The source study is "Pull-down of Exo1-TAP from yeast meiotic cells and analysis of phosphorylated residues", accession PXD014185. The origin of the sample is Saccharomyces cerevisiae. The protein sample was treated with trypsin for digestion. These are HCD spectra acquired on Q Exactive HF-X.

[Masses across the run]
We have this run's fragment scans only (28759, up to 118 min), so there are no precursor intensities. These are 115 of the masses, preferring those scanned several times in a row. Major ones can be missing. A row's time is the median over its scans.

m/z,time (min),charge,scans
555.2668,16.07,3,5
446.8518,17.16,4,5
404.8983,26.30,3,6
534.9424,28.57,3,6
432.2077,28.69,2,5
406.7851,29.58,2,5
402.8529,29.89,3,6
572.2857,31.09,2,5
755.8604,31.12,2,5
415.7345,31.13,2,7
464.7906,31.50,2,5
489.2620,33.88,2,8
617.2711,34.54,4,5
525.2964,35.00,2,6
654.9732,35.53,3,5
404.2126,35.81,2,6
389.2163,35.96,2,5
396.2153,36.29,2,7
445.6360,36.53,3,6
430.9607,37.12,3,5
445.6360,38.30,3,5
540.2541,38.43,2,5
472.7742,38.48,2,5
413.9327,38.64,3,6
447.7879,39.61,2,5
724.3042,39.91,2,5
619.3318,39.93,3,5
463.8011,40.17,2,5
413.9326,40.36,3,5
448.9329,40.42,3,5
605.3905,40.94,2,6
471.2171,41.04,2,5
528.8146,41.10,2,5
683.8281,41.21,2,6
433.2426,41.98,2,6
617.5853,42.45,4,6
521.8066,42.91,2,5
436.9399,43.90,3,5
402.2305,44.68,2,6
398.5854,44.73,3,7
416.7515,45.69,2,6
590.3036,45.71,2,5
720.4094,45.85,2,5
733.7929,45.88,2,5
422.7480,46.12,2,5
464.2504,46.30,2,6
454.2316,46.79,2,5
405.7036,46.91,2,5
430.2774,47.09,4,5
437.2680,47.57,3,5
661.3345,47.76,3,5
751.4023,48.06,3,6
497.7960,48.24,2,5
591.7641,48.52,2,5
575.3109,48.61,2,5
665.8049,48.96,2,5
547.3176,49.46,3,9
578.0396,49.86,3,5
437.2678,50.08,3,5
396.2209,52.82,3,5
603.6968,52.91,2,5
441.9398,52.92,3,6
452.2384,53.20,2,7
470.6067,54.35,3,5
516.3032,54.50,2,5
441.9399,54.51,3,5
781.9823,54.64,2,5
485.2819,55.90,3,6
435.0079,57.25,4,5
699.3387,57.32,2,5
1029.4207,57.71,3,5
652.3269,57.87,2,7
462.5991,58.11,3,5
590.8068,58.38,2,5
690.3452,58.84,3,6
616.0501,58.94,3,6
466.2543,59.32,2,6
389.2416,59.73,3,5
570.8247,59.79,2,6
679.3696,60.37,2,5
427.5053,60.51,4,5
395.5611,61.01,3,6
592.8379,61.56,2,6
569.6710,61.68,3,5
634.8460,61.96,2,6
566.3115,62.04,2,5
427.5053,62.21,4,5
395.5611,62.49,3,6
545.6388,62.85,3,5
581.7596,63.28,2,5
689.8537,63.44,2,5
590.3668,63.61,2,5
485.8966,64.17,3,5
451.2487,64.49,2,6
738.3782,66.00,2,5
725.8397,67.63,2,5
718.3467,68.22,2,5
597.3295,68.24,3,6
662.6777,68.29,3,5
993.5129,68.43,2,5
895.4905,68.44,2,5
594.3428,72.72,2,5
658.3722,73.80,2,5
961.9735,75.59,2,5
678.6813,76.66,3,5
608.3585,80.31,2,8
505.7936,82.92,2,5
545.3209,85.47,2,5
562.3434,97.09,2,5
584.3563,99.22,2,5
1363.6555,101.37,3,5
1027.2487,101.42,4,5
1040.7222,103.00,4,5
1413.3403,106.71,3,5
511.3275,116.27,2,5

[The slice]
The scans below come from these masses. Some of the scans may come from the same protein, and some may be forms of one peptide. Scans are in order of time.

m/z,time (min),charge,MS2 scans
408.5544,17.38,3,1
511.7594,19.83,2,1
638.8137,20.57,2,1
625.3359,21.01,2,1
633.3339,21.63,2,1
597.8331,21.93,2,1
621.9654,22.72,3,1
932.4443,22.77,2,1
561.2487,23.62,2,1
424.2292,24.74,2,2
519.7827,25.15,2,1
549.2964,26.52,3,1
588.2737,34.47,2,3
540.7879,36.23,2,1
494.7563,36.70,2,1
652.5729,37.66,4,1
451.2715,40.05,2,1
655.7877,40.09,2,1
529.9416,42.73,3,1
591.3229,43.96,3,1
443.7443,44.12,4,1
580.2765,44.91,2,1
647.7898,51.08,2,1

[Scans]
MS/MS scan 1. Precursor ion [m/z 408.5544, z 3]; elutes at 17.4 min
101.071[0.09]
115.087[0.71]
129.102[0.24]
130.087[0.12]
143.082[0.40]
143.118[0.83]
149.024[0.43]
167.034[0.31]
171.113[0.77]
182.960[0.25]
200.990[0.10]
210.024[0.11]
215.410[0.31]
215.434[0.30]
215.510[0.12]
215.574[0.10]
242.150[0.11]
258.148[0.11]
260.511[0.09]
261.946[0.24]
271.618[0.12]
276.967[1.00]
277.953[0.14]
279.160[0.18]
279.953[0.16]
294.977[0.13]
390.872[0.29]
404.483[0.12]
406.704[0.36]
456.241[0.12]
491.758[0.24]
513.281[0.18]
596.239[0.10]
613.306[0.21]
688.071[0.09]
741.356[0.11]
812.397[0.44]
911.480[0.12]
Peak identities: 613.306 = y5, 741.356 = y6, 812.397 = y7, 406.704 = y7^2, 911.480 = y8, 456.241 = y8^2, 491.758 = y9^2, 143.082 = b2, 242.150 = b3, 129.102 = y1-18, 130.087 = y1-17, 258.148 = y2-17, 115.087 = a2, 101.071 = imm Q
Proposed peptide: AAVAVAQSNHQK
Confidence: 0.99

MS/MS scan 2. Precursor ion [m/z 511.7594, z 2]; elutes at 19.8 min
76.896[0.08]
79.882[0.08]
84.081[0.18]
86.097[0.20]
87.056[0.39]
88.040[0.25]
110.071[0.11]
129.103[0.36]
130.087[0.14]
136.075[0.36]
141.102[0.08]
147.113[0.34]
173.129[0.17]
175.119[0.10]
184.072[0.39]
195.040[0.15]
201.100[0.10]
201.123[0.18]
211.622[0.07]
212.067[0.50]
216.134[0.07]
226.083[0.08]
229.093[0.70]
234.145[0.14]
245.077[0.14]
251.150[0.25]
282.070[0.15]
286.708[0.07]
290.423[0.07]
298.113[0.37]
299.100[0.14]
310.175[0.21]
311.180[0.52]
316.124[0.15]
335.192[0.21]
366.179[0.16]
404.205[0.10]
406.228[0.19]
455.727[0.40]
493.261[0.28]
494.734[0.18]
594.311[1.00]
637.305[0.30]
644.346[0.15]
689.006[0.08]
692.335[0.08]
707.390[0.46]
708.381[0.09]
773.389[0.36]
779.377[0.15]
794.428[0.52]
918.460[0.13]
Peak identities: 147.113 = y1, 234.145 = y2, 335.192 = y3, 406.228 = y4, 493.261 = y5, 594.311 = y6, 707.390 = y7, 794.428 = y8, 229.093 = b2, 316.124 = b3, 129.103 = y1-18, 130.087 = y1-17, 216.134 = y2-18, 212.067 = b2-17, 298.113 = b3-18, 299.100 = b3-17, 87.056 = a1, 201.100 = a2, 173.129 = internal SI-28, 201.123 = internal SI, 84.081 = imm K-17, 86.097 = imm L/I
Proposed peptide: NNSITSATSK
Confidence: 0.99

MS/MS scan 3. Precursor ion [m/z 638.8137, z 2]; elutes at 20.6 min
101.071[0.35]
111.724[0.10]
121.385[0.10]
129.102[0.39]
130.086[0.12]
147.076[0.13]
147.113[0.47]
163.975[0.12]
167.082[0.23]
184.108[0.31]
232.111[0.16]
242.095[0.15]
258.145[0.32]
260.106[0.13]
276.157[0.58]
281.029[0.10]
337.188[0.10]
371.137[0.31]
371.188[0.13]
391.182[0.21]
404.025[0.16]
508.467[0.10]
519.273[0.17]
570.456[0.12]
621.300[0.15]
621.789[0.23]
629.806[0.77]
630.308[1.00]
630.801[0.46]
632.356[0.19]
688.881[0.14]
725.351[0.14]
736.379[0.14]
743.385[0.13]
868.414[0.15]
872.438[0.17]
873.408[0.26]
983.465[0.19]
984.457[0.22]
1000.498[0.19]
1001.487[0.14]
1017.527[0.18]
Peak identities: 147.113 = y1, 276.157 = y2, 391.182 = y3, 519.273 = y4, 632.356 = y5, 1017.527 = y8, 260.106 = b2, 1001.487 = b8, 129.102 = y1-18, 130.086 = y1-17, 258.145 = y2-18, 743.385 = y6-18, 872.438 = y7-17, 1000.498 = y8-17, 242.095 = b2-18, 371.137 = b3-17, 983.465 = b8-18, 984.457 = b8-17, 101.071 = a1, 232.111 = a2, 629.806 = p-18^2, 630.308 = p-17^2
Proposed peptide: QMQQELKDEK
Confidence: 0.99

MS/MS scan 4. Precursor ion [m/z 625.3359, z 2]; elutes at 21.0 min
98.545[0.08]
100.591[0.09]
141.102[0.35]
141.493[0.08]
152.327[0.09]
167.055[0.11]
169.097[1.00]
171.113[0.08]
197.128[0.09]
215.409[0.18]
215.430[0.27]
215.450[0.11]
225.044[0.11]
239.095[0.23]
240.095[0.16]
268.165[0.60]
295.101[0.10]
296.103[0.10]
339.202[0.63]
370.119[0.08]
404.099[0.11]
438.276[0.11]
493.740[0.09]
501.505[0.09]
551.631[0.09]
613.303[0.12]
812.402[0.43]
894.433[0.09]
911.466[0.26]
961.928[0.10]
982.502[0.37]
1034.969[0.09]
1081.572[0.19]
Peak identities: 613.303 = y5, 812.402 = y7, 911.466 = y8, 982.502 = y9, 1081.572 = y10, 169.097 = b2, 268.165 = b3, 339.202 = b4, 894.433 = y8-17, 141.102 = a2, 171.113 = internal AV
Proposed peptide: (+26.02)-AAVAVAQSNHQK
Confidence: 0.35

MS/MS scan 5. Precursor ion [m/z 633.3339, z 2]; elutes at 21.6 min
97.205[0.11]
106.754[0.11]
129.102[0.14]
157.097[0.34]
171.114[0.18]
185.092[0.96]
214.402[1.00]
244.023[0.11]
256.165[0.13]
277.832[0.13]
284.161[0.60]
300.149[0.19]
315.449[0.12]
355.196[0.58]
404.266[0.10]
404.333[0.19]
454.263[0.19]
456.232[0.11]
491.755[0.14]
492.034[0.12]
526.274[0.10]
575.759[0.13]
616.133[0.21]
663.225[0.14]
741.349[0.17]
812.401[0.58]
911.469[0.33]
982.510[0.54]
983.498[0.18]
Relative to scan 1, the neutral mass is about 42.01 Da heavier. Shared peaks include scan 1's y7, y8, y8^2 and y9^2. Shifted by that mass: scan 1's b2 to 185.092, b3 to 284.161.
Peak identities: 526.274 = y4, 812.401 = y7, 911.469 = y8, 456.232 = y8^2, 982.510 = y9, 491.755 = y9^2, 185.092 = b2, 284.161 = b3, 355.196 = b4, 454.263 = b5, 129.102 = y1-18, 157.097 = a2, 256.165 = a3, 171.114 = internal AV
Proposed peptide: (+42.01)-AAVAVAQSNHQK
Confidence: 0.85

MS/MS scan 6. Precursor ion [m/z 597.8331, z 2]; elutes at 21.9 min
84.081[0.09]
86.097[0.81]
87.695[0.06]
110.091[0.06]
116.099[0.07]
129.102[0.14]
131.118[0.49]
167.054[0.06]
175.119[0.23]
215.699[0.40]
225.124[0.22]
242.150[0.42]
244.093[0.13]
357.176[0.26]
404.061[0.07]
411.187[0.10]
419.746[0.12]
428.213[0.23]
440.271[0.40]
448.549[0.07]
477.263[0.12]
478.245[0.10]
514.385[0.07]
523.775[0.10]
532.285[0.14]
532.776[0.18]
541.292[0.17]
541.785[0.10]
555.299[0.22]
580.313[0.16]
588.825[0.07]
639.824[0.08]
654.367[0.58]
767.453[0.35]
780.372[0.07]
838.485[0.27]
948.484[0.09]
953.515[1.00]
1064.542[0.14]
Peak identities: 175.119 = y1, 440.271 = y3, 555.299 = y4, 654.367 = y5, 767.453 = y6, 838.485 = y7, 419.746 = y7^2, 953.515 = y8, 477.263 = y8^2, 242.150 = b2, 357.176 = b3, 428.213 = b4, 541.292 = b5, 1064.542 = y9-17, 532.285 = y9-18^2, 532.776 = y9-17^2, 225.124 = b2-17, 411.187 = b4-17, 588.825 = p-18^2, 244.093 = internal QD, 84.081 = imm K-17, 86.097 = imm L/I
Proposed peptide: LQDAIVDHKR
Confidence: 0.99

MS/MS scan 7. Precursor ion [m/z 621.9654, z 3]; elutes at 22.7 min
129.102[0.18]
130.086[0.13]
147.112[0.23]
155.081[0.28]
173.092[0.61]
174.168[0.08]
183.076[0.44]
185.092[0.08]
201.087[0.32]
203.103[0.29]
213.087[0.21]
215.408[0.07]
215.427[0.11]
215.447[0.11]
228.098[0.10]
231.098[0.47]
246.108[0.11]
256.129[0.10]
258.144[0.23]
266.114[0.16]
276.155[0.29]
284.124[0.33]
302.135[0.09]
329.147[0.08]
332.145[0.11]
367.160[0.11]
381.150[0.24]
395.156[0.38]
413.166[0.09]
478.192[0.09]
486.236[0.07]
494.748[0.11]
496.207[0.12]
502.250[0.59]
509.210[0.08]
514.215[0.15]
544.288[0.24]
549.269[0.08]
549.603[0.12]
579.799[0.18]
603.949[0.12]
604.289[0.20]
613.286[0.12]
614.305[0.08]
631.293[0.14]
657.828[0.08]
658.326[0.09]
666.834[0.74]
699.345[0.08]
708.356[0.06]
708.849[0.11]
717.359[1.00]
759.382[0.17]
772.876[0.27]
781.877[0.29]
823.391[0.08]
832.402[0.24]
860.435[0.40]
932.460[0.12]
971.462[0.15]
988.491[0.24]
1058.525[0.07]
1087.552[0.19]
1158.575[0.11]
Peak identities: 147.112 = y1, 276.155 = y2, 203.103 = y3^2, 502.250 = y4, 631.293 = y5, 759.382 = y6, 860.435 = y7, 988.491 = y8, 494.748 = y8^2, 1087.552 = y9, 544.288 = y9^2, 579.799 = y10^2, 666.834 = y12^2, 717.359 = y13^2, 781.877 = y14^2, 832.402 = y15^2, 201.087 = b2, 302.135 = b3, 129.102 = y1-18, 130.086 = y1-17, 258.144 = y2-18, 613.286 = y5-18, 971.462 = y8-17, 486.236 = y8-17^2, 614.305 = y11-18^2, 657.828 = y12-18^2, 658.326 = y12-17^2, 708.356 = y13-18^2, 708.849 = y13-17^2, 772.876 = y14-18^2, 823.391 = y15-18^2, 183.076 = b2-18, 284.124 = b3-18, 413.166 = b4-18, 514.215 = b5-18, 173.092 = a2, 213.087 = internal TE-18, 228.098 = internal SSA-18, 231.098 = internal TE, 246.108 = internal SSA, 332.145 = internal TET
Proposed peptide: EATETSSAVQTKEPEEK
Confidence: 0.99

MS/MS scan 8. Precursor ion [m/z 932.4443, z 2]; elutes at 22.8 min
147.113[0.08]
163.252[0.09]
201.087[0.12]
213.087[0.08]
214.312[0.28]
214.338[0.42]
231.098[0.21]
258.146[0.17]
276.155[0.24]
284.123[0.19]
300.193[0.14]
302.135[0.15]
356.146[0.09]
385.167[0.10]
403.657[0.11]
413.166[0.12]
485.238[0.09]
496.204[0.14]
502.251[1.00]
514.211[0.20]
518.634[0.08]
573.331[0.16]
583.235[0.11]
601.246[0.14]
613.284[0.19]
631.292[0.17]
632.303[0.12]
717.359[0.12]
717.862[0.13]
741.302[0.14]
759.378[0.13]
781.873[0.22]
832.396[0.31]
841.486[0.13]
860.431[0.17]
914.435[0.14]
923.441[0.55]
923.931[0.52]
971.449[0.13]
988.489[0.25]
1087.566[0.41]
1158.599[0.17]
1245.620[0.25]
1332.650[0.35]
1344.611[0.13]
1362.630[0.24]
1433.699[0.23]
Same neutral mass as scan 7, at another charge and at about the same time. Shared peaks include that scan's y5, y6, y7, y8, y9, y13^2, y14^2 and y15^2.
Peak identities: 147.113 = y1, 276.155 = y2, 502.251 = y4, 631.292 = y5, 759.378 = y6, 860.431 = y7, 988.489 = y8, 1087.566 = y9, 1158.599 = y10, 1245.620 = y11, 1332.650 = y12, 1433.699 = y13, 717.359 = y13^2, 781.873 = y14^2, 832.396 = y15^2, 201.087 = b2, 302.135 = b3, 1362.630 = b13, 258.146 = y2-18, 613.284 = y5-18, 971.449 = y8-17, 284.123 = b3-18, 413.166 = b4-18, 514.211 = b5-18, 601.246 = b6-18, 1344.611 = b13-18, 923.441 = p-18^2, 923.931 = p-17^2, 213.087 = internal TE-18, 231.098 = internal TE, 356.146 = internal EPE, 717.862 = y13^2 isotope
Proposed peptide: EATETSSAVQTKEPEEK
Confidence: 0.99

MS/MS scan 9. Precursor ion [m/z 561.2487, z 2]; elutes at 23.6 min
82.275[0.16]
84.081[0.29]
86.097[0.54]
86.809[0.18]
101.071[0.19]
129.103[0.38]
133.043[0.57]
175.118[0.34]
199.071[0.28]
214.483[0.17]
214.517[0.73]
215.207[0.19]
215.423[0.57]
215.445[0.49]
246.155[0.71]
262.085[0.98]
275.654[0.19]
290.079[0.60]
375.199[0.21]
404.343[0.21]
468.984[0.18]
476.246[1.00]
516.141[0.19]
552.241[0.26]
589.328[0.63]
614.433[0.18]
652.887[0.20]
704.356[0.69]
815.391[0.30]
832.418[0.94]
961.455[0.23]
Peak identities: 175.118 = y1, 246.155 = y2, 375.199 = y3, 476.246 = y4, 589.328 = y5, 704.356 = y6, 832.418 = y7, 961.455 = y8, 290.079 = b2, 815.391 = y7-17, 516.141 = b4-17, 133.043 = a1, 262.085 = a2, 552.241 = p-18^2, 86.097 = imm L/I, 101.071 = imm Q
Proposed peptide: C(+57.02)EQDITEAR
Confidence: 0.99

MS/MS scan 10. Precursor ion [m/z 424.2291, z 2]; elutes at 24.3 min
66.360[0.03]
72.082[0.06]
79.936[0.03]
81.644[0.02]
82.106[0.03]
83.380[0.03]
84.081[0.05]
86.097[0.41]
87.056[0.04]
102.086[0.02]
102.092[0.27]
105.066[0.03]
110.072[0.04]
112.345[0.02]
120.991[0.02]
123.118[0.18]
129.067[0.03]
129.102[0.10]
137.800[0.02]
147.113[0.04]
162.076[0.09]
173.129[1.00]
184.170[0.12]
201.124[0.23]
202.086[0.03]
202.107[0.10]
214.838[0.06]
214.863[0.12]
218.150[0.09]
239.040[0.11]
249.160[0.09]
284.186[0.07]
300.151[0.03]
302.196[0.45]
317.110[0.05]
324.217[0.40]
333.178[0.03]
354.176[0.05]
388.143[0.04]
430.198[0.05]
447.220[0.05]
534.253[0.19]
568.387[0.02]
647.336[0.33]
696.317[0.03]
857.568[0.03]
Peak identities: 147.113 = y1, 218.150 = y2, 333.178 = y3, 447.220 = y4, 534.253 = y5, 647.336 = y6, 201.124 = b2, 129.102 = y1-18, 430.198 = y4-17, 173.129 = a2, 317.110 = internal SND, 84.081 = imm K-17, 86.097 = imm L/I, 87.056 = imm N
Proposed peptide: SIISNDAK
Confidence: 0.99

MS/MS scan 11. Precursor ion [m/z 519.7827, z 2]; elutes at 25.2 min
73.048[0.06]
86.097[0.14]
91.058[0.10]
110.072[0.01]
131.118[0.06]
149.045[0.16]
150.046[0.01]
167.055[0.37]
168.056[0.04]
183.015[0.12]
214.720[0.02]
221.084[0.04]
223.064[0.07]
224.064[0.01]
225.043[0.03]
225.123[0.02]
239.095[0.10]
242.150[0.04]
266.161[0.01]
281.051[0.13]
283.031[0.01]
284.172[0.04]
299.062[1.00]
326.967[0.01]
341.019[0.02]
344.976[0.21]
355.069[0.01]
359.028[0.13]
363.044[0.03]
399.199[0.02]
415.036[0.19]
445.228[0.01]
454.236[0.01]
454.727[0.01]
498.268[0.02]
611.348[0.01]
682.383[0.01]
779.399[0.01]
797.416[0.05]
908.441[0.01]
Against scan 6, this peptide measures about 156.10 Da lighter. The peaks in common include that scan's b2. Shifted by that mass: scan 6's y3 to 284.172 (y2 here), y4 to 399.199 (y3 here), y5 to 498.268 (y4 here), y6 to 611.348 (y5 here), y7 to 682.383 (y6 here).
Peak identities: 284.172 = y2, 399.199 = y3, 498.268 = y4, 611.348 = y5, 682.383 = y6, 797.416 = y7, 242.150 = b2, 266.161 = y2-18, 779.399 = y7-18, 908.441 = y8-17, 454.236 = y8-18^2, 454.727 = y8-17^2, 225.123 = b2-17, 86.097 = imm L/I, 110.072 = imm H
Proposed peptide: LQDAIVDHK
Confidence: 0.90

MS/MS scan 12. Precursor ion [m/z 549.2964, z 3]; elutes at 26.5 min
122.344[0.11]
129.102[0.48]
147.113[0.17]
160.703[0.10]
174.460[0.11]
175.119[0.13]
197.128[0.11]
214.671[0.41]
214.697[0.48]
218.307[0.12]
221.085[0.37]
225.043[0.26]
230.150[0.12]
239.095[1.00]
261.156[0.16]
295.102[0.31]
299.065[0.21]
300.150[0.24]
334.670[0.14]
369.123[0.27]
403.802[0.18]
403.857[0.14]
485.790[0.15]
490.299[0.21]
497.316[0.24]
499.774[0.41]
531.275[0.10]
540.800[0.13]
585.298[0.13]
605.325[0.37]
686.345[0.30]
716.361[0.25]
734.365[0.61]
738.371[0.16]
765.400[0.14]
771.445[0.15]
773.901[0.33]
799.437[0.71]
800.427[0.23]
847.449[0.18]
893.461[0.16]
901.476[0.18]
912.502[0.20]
Peak identities: 147.113 = y1, 261.156 = y2, 490.299 = y4, 605.325 = y5, 734.365 = y6, 847.449 = y7, 773.901 = y13^2, 300.150 = b3, 585.298 = b5, 686.345 = b6, 799.437 = b7, 912.502 = b8, 129.102 = y1-18, 716.361 = y6-18, 765.400 = y13-17^2, 334.670 = b6-18^2
Proposed peptide: VAERETLLEDTKNK
Confidence: 0.99

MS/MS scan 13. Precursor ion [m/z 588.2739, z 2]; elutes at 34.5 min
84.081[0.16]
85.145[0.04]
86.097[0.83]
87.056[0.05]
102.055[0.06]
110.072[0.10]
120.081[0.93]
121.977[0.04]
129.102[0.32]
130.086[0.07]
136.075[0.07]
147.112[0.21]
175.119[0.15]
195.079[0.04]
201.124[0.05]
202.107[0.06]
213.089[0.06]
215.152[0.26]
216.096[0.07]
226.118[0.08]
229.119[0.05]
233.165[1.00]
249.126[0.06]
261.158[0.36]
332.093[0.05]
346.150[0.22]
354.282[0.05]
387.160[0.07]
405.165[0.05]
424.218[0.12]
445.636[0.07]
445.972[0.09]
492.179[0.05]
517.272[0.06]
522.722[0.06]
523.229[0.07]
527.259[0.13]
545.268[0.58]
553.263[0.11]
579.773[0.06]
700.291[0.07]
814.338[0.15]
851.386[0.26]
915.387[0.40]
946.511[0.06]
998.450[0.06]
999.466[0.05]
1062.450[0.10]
Peak identities: 147.112 = y1, 424.218 = y3, 553.263 = y4, 700.291 = y5, 814.338 = y6, 1062.450 = y8, 261.158 = b2, 915.387 = b7, 129.102 = y1-18, 130.086 = y1-17, 851.386 = y7-64, 998.450 = y8-64, 522.722 = y8-18^2, 233.165 = a2, 216.096 = internal TN, 84.081 = imm K-17, 86.097 = imm L/I, 87.056 = imm N, 102.055 = imm E, 120.081 = imm F, 136.075 = imm Y
Proposed peptide: LFTNM(+15.99)EYNK
Confidence: 0.99

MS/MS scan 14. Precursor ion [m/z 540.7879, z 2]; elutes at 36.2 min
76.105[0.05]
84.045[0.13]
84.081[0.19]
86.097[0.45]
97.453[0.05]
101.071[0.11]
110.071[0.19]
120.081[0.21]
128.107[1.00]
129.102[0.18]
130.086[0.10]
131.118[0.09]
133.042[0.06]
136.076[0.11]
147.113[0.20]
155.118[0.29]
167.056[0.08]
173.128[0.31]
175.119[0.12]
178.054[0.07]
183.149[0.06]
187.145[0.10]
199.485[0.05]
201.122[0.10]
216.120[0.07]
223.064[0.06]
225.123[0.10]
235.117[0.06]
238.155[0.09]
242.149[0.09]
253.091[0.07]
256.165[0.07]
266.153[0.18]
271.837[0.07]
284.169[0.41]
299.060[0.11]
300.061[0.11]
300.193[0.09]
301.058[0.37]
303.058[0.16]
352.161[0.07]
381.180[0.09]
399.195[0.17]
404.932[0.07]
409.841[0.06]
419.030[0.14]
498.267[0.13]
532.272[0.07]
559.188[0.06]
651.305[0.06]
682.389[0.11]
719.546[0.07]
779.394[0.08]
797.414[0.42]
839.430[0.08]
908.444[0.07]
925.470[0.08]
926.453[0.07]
Peak identities: 147.113 = y1, 284.169 = y2, 498.267 = y4, 925.470 = y8, 399.195 = b3, 682.389 = b6, 797.414 = b7, 129.102 = y1-18, 130.086 = y1-17, 908.444 = y8-17, 266.153 = b2-18, 381.180 = b3-18, 779.394 = b7-18, 128.107 = a1, 256.165 = a2, 532.272 = p-17^2, 253.091 = internal DH, 352.161 = internal VDH, 84.045 = imm Q-17, 84.081 = imm K-17, 86.097 = imm L/I, 101.071 = imm Q, 110.071 = imm H
Proposed peptide: (+42.01)-LQDAIVDHK
Confidence: 0.90

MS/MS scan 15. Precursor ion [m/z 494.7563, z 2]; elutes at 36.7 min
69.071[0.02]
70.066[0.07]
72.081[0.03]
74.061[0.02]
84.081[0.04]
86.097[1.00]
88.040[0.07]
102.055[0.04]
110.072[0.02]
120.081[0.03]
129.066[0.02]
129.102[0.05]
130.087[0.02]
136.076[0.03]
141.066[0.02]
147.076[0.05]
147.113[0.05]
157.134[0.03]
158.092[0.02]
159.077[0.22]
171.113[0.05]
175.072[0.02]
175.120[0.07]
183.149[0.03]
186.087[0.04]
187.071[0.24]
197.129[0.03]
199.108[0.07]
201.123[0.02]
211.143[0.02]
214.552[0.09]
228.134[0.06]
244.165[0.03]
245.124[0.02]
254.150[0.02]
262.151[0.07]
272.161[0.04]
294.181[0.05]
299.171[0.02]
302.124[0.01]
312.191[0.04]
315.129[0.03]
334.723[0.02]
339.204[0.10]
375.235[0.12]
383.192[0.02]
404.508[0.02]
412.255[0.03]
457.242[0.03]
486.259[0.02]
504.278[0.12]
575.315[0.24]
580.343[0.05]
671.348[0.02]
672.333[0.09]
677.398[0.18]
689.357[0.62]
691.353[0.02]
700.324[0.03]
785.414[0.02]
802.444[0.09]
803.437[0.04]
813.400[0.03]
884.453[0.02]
Peak identities: 175.120 = y1, 262.151 = y2, 375.235 = y3, 504.278 = y4, 575.315 = y5, 689.357 = y6, 802.444 = y7, 187.071 = b2, 158.092 = y1-17, 245.124 = y2-17, 671.348 = y6-18, 672.333 = y6-17, 785.414 = y7-17, 88.040 = a1, 159.077 = a2, 272.161 = a3, 186.087 = internal NA, 201.123 = internal IS, 228.134 = internal IN, 299.171 = internal AIN, 315.129 = internal NAE, 86.097 = imm L/I, 102.055 = imm E
Proposed peptide: DAINAEISR
Confidence: 0.99

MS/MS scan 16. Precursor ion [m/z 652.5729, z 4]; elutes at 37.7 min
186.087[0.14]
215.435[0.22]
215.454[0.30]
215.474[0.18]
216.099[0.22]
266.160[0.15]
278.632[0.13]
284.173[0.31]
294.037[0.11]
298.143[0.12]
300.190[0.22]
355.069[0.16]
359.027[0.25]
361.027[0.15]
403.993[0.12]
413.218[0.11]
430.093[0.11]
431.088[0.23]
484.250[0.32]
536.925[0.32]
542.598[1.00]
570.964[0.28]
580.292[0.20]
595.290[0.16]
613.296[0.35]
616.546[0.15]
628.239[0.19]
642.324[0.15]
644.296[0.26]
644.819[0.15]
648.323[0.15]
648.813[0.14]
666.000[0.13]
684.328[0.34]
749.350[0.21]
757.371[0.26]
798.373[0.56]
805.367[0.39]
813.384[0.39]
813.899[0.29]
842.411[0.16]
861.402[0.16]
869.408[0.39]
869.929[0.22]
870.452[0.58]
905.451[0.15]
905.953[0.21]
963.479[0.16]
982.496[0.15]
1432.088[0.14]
Peak identities: 284.173 = y2, 413.218 = y3, 484.250 = y4, 613.296 = y5, 684.328 = y6, 798.373 = y7, 869.408 = y8, 982.496 = y9, 805.367 = y14^2, 644.296 = b5, 757.371 = b6, 870.452 = b7, 813.384 = b13^2, 542.598 = b13^3, 869.929 = b14^2, 580.292 = b14^3, 905.451 = b15^2, 266.160 = y2-18, 595.290 = y5-18, 298.143 = y5-18^2, 648.323 = p-17^4, 186.087 = internal AN, 628.239 = internal PYHDD, 905.953 = b15^2 isotope
Proposed peptide: KEQEELLKPYHDDLANAEAEHK
Confidence: 0.99

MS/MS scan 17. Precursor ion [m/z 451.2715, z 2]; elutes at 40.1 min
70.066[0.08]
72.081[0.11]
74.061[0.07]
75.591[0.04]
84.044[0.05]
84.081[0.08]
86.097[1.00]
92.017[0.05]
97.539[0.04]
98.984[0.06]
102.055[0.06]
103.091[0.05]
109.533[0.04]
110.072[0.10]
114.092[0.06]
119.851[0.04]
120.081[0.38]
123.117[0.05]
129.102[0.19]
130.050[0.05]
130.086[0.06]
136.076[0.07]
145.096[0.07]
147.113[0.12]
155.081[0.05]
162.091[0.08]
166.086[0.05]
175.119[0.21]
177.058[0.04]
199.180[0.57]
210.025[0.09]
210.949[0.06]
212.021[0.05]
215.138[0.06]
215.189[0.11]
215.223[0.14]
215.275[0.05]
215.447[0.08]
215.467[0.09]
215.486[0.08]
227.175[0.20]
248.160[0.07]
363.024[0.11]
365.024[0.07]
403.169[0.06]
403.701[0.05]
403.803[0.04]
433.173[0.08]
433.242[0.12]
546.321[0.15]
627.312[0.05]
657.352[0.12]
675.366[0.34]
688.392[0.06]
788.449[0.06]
Peak identities: 147.113 = y1, 248.160 = y2, 433.242 = y4, 546.321 = y5, 675.366 = y6, 788.449 = y7, 227.175 = b2, 129.102 = y1-18, 130.086 = y1-17, 657.352 = y6-18, 199.180 = a2, 74.061 = imm T, 84.044 = imm E-18, 84.081 = imm K-17, 86.097 = imm L/I, 102.055 = imm E
Proposed peptide: LLELGQTK
Confidence: 0.99

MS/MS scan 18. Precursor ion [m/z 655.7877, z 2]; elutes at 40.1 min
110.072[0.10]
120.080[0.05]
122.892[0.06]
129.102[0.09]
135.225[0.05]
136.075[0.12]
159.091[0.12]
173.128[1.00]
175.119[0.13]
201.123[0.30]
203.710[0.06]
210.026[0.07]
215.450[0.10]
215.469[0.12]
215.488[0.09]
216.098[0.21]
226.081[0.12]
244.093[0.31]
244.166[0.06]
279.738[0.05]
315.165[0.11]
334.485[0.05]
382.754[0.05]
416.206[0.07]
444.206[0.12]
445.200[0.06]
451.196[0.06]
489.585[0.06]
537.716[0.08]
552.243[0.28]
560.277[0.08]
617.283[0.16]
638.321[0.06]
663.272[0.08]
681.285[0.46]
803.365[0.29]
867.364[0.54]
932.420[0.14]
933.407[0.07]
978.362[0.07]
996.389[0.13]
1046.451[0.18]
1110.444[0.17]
Peak identities: 175.119 = y1, 451.196 = y3, 552.243 = y4, 681.285 = y5, 867.364 = y6, 1110.444 = y8, 201.123 = b2, 315.165 = b3, 444.206 = b4, 617.283 = y5-64, 663.272 = y5-18, 803.365 = y6-64, 1046.451 = y8-64, 173.128 = a2, 216.098 = internal NE-28, 226.081 = internal NE-18, 244.093 = internal NE, 159.091 = imm W
Proposed peptide: SLNEWETM(+15.99)ER
Confidence: 0.99

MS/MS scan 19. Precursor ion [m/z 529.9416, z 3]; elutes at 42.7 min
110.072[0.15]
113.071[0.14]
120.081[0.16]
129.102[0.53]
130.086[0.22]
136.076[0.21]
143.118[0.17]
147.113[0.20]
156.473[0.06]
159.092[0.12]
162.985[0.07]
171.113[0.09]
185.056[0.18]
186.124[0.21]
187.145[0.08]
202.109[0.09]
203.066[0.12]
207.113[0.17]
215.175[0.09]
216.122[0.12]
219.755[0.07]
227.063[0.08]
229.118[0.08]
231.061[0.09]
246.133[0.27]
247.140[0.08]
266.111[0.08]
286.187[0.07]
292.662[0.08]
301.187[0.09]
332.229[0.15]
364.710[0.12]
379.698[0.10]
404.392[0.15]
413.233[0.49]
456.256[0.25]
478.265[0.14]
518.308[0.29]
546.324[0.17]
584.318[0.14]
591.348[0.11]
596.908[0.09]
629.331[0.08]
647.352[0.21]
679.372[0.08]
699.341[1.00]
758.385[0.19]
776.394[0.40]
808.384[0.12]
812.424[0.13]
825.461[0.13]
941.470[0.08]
Peak identities: 147.113 = y1, 332.229 = y3, 518.308 = y4, 647.352 = y5, 776.394 = y6, 456.256 = b4, 584.318 = b5, 292.662 = b5^2, 699.341 = b6, 812.424 = b7, 941.470 = b8, 129.102 = y1-18, 130.086 = y1-17, 758.385 = y6-18, 379.698 = y6-18^2, 186.124 = internal GK, 229.118 = internal LD, 159.092 = imm W
Proposed peptide: ARLDQDLEEWGKK
Confidence: 0.99

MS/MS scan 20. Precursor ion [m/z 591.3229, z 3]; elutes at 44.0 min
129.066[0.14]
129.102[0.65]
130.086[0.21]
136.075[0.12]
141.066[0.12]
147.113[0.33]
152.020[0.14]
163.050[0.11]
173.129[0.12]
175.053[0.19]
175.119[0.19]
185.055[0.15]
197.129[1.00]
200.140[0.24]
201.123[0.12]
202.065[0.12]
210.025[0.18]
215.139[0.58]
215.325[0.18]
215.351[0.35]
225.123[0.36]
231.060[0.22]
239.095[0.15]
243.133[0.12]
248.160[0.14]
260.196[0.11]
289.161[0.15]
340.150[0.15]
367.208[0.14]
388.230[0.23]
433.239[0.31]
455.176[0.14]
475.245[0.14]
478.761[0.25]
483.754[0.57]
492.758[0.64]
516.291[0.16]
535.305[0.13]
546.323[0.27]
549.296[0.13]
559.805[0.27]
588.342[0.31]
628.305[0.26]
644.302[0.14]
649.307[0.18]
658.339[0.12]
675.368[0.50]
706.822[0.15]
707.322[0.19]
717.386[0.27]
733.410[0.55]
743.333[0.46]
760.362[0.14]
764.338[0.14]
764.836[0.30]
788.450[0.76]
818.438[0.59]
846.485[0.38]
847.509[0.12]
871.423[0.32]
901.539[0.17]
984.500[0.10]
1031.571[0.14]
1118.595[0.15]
Against scan 17, this peptide measures about 870.42 Da heavier. Shared peaks include scan 17's y1, y2, y4, y5, y6 and y7.
Peak identities: 147.113 = y1, 248.160 = y2, 433.239 = y4, 546.323 = y5, 675.368 = y6, 788.450 = y7, 901.539 = y8, 628.305 = b5, 743.333 = b6, 871.423 = b7, 984.500 = b8, 492.758 = b8^2, 549.296 = b9^2, 129.102 = y1-18, 130.086 = y1-17, 658.339 = y6-17, 367.208 = b3-17, 483.754 = b8-18^2, 200.140 = a2
Proposed peptide: NIREDDKLLELGQTK
Confidence: 0.99

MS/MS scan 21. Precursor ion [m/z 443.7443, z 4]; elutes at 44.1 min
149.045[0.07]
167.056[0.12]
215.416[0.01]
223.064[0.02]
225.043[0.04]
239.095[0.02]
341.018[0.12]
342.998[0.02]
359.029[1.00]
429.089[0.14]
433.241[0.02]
Peak identities: 433.241 = y4
Proposed peptide: NIREDDKLLELGQTK
Confidence: 0.60

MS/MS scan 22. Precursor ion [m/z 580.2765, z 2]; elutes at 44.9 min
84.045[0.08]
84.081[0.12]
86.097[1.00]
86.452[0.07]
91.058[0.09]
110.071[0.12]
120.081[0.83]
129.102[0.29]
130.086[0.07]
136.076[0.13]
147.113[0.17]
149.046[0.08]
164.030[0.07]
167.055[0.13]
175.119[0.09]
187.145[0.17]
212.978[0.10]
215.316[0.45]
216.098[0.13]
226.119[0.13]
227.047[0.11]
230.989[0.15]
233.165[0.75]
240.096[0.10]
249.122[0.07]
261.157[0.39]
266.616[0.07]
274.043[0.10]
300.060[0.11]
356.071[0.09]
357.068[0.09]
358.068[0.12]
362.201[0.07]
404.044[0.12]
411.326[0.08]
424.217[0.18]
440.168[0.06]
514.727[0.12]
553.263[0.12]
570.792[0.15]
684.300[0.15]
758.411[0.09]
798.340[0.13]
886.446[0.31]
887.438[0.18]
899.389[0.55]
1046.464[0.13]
Compared with scan 13, the neutral mass is about 15.99 Da lighter. Recurring here: that scan's b2, y1, y3 and y4. Shifted by that mass: scan 13's b7 to 899.389, y5 to 684.300, y6 to 798.340, y8 to 1046.464.
Peak identities: 147.113 = y1, 424.217 = y3, 553.263 = y4, 684.300 = y5, 798.340 = y6, 1046.464 = y8, 261.157 = b2, 362.201 = b3, 899.389 = b7, 129.102 = y1-18, 130.086 = y1-17, 514.727 = y8-18^2, 233.165 = a2, 216.098 = internal TN, 249.122 = internal FT, 84.045 = imm E-18, 84.081 = imm K-17, 86.097 = imm L/I, 120.081 = imm F, 136.076 = imm Y
Proposed peptide: LFTNMEYNK
Confidence: 0.99

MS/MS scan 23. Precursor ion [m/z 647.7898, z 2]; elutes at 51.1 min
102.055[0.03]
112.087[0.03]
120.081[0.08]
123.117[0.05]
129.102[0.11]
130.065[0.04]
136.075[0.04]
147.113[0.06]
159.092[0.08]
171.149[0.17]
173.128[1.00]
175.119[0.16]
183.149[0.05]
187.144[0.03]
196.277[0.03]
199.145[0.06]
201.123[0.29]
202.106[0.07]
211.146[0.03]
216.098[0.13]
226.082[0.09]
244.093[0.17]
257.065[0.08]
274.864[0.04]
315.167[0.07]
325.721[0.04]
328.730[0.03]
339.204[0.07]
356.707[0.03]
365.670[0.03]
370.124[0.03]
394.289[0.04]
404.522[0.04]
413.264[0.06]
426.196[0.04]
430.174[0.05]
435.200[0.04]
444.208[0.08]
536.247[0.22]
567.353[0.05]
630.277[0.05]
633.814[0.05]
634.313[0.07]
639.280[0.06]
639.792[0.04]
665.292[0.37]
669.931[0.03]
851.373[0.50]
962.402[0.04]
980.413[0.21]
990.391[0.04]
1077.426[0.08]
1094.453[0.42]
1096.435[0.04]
Against scan 18, the neutral mass is about 16.00 Da lighter. Shared peaks include that scan's b2, b3, b4 and y1. Shifted by that mass: that scan's y3 to 435.200, y4 to 536.247, y5 to 665.292, y6 to 851.373, y8 to 1094.453.
Peak identities: 175.119 = y1, 435.200 = y3, 536.247 = y4, 665.292 = y5, 851.373 = y6, 426.196 = y6^2, 980.413 = y7, 1094.453 = y8, 201.123 = b2, 315.167 = b3, 444.208 = b4, 630.277 = b5, 962.402 = y7-18, 1077.426 = y8-17, 173.128 = a2, 639.280 = p-17^2, 216.098 = internal NE-28, 226.082 = internal NE-18, 244.093 = internal NE, 430.174 = internal NEW, 102.055 = imm E, 112.087 = imm R-17, 159.092 = imm W
Proposed peptide: SLNEWETMER
Confidence: 0.99

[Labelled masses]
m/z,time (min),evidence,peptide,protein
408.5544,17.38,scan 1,AAVAVAQSNHQK,EIS1
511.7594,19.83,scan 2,NNSITSATSK,EIS1
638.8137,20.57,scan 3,QMQQELKDEK,EIS1
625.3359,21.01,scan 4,(+26.02)-AAVAVAQSNHQK (only a guess),"EIS1, if the peptide is right"
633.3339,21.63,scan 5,(+42.01)-AAVAVAQSNHQK,EIS1
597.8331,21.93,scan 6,LQDAIVDHKR,EIS1
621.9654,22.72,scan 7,EATETSSAVQTKEPEEK,a variant or close relative of EIS1
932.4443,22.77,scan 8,EATETSSAVQTKEPEEK,a variant or close relative of EIS1
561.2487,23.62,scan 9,C(+57.02)EQDITEAR,EIS1
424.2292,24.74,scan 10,SIISNDAK,EIS1
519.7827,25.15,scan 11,LQDAIVDHK,EIS1
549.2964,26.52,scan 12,VAERETLLEDTKNK,EIS1
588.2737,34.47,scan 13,LFTNM(+15.99)EYNK,EIS1
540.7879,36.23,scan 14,(+42.01)-LQDAIVDHK,EIS1
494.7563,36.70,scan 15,DAINAEISR,EIS1
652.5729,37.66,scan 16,KEQEELLKPYHDDLANAEAEHK,EIS1
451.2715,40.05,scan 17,LLELGQTK,EIS1
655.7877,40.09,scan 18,SLNEWETM(+15.99)ER,EIS1
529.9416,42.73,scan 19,ARLDQDLEEWGKK,EIS1
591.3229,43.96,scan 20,NIREDDKLLELGQTK,EIS1
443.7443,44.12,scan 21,NIREDDKLLELGQTK (uncertain),"EIS1, if the peptide is right"
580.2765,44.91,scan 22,LFTNMEYNK,EIS1
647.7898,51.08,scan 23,SLNEWETMER,EIS1

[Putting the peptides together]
- Scans 1, 2, 3, 5, 6, 7, 8, 9, 10, 11, 12, 13, 14, 15, 16, 17, 18, 19, 20, 22 and 23: 16 peptides of Eisosome protein 1 (EIS1, A6ZM93) or of its close relatives. Scans 4 and 21 may belong here too.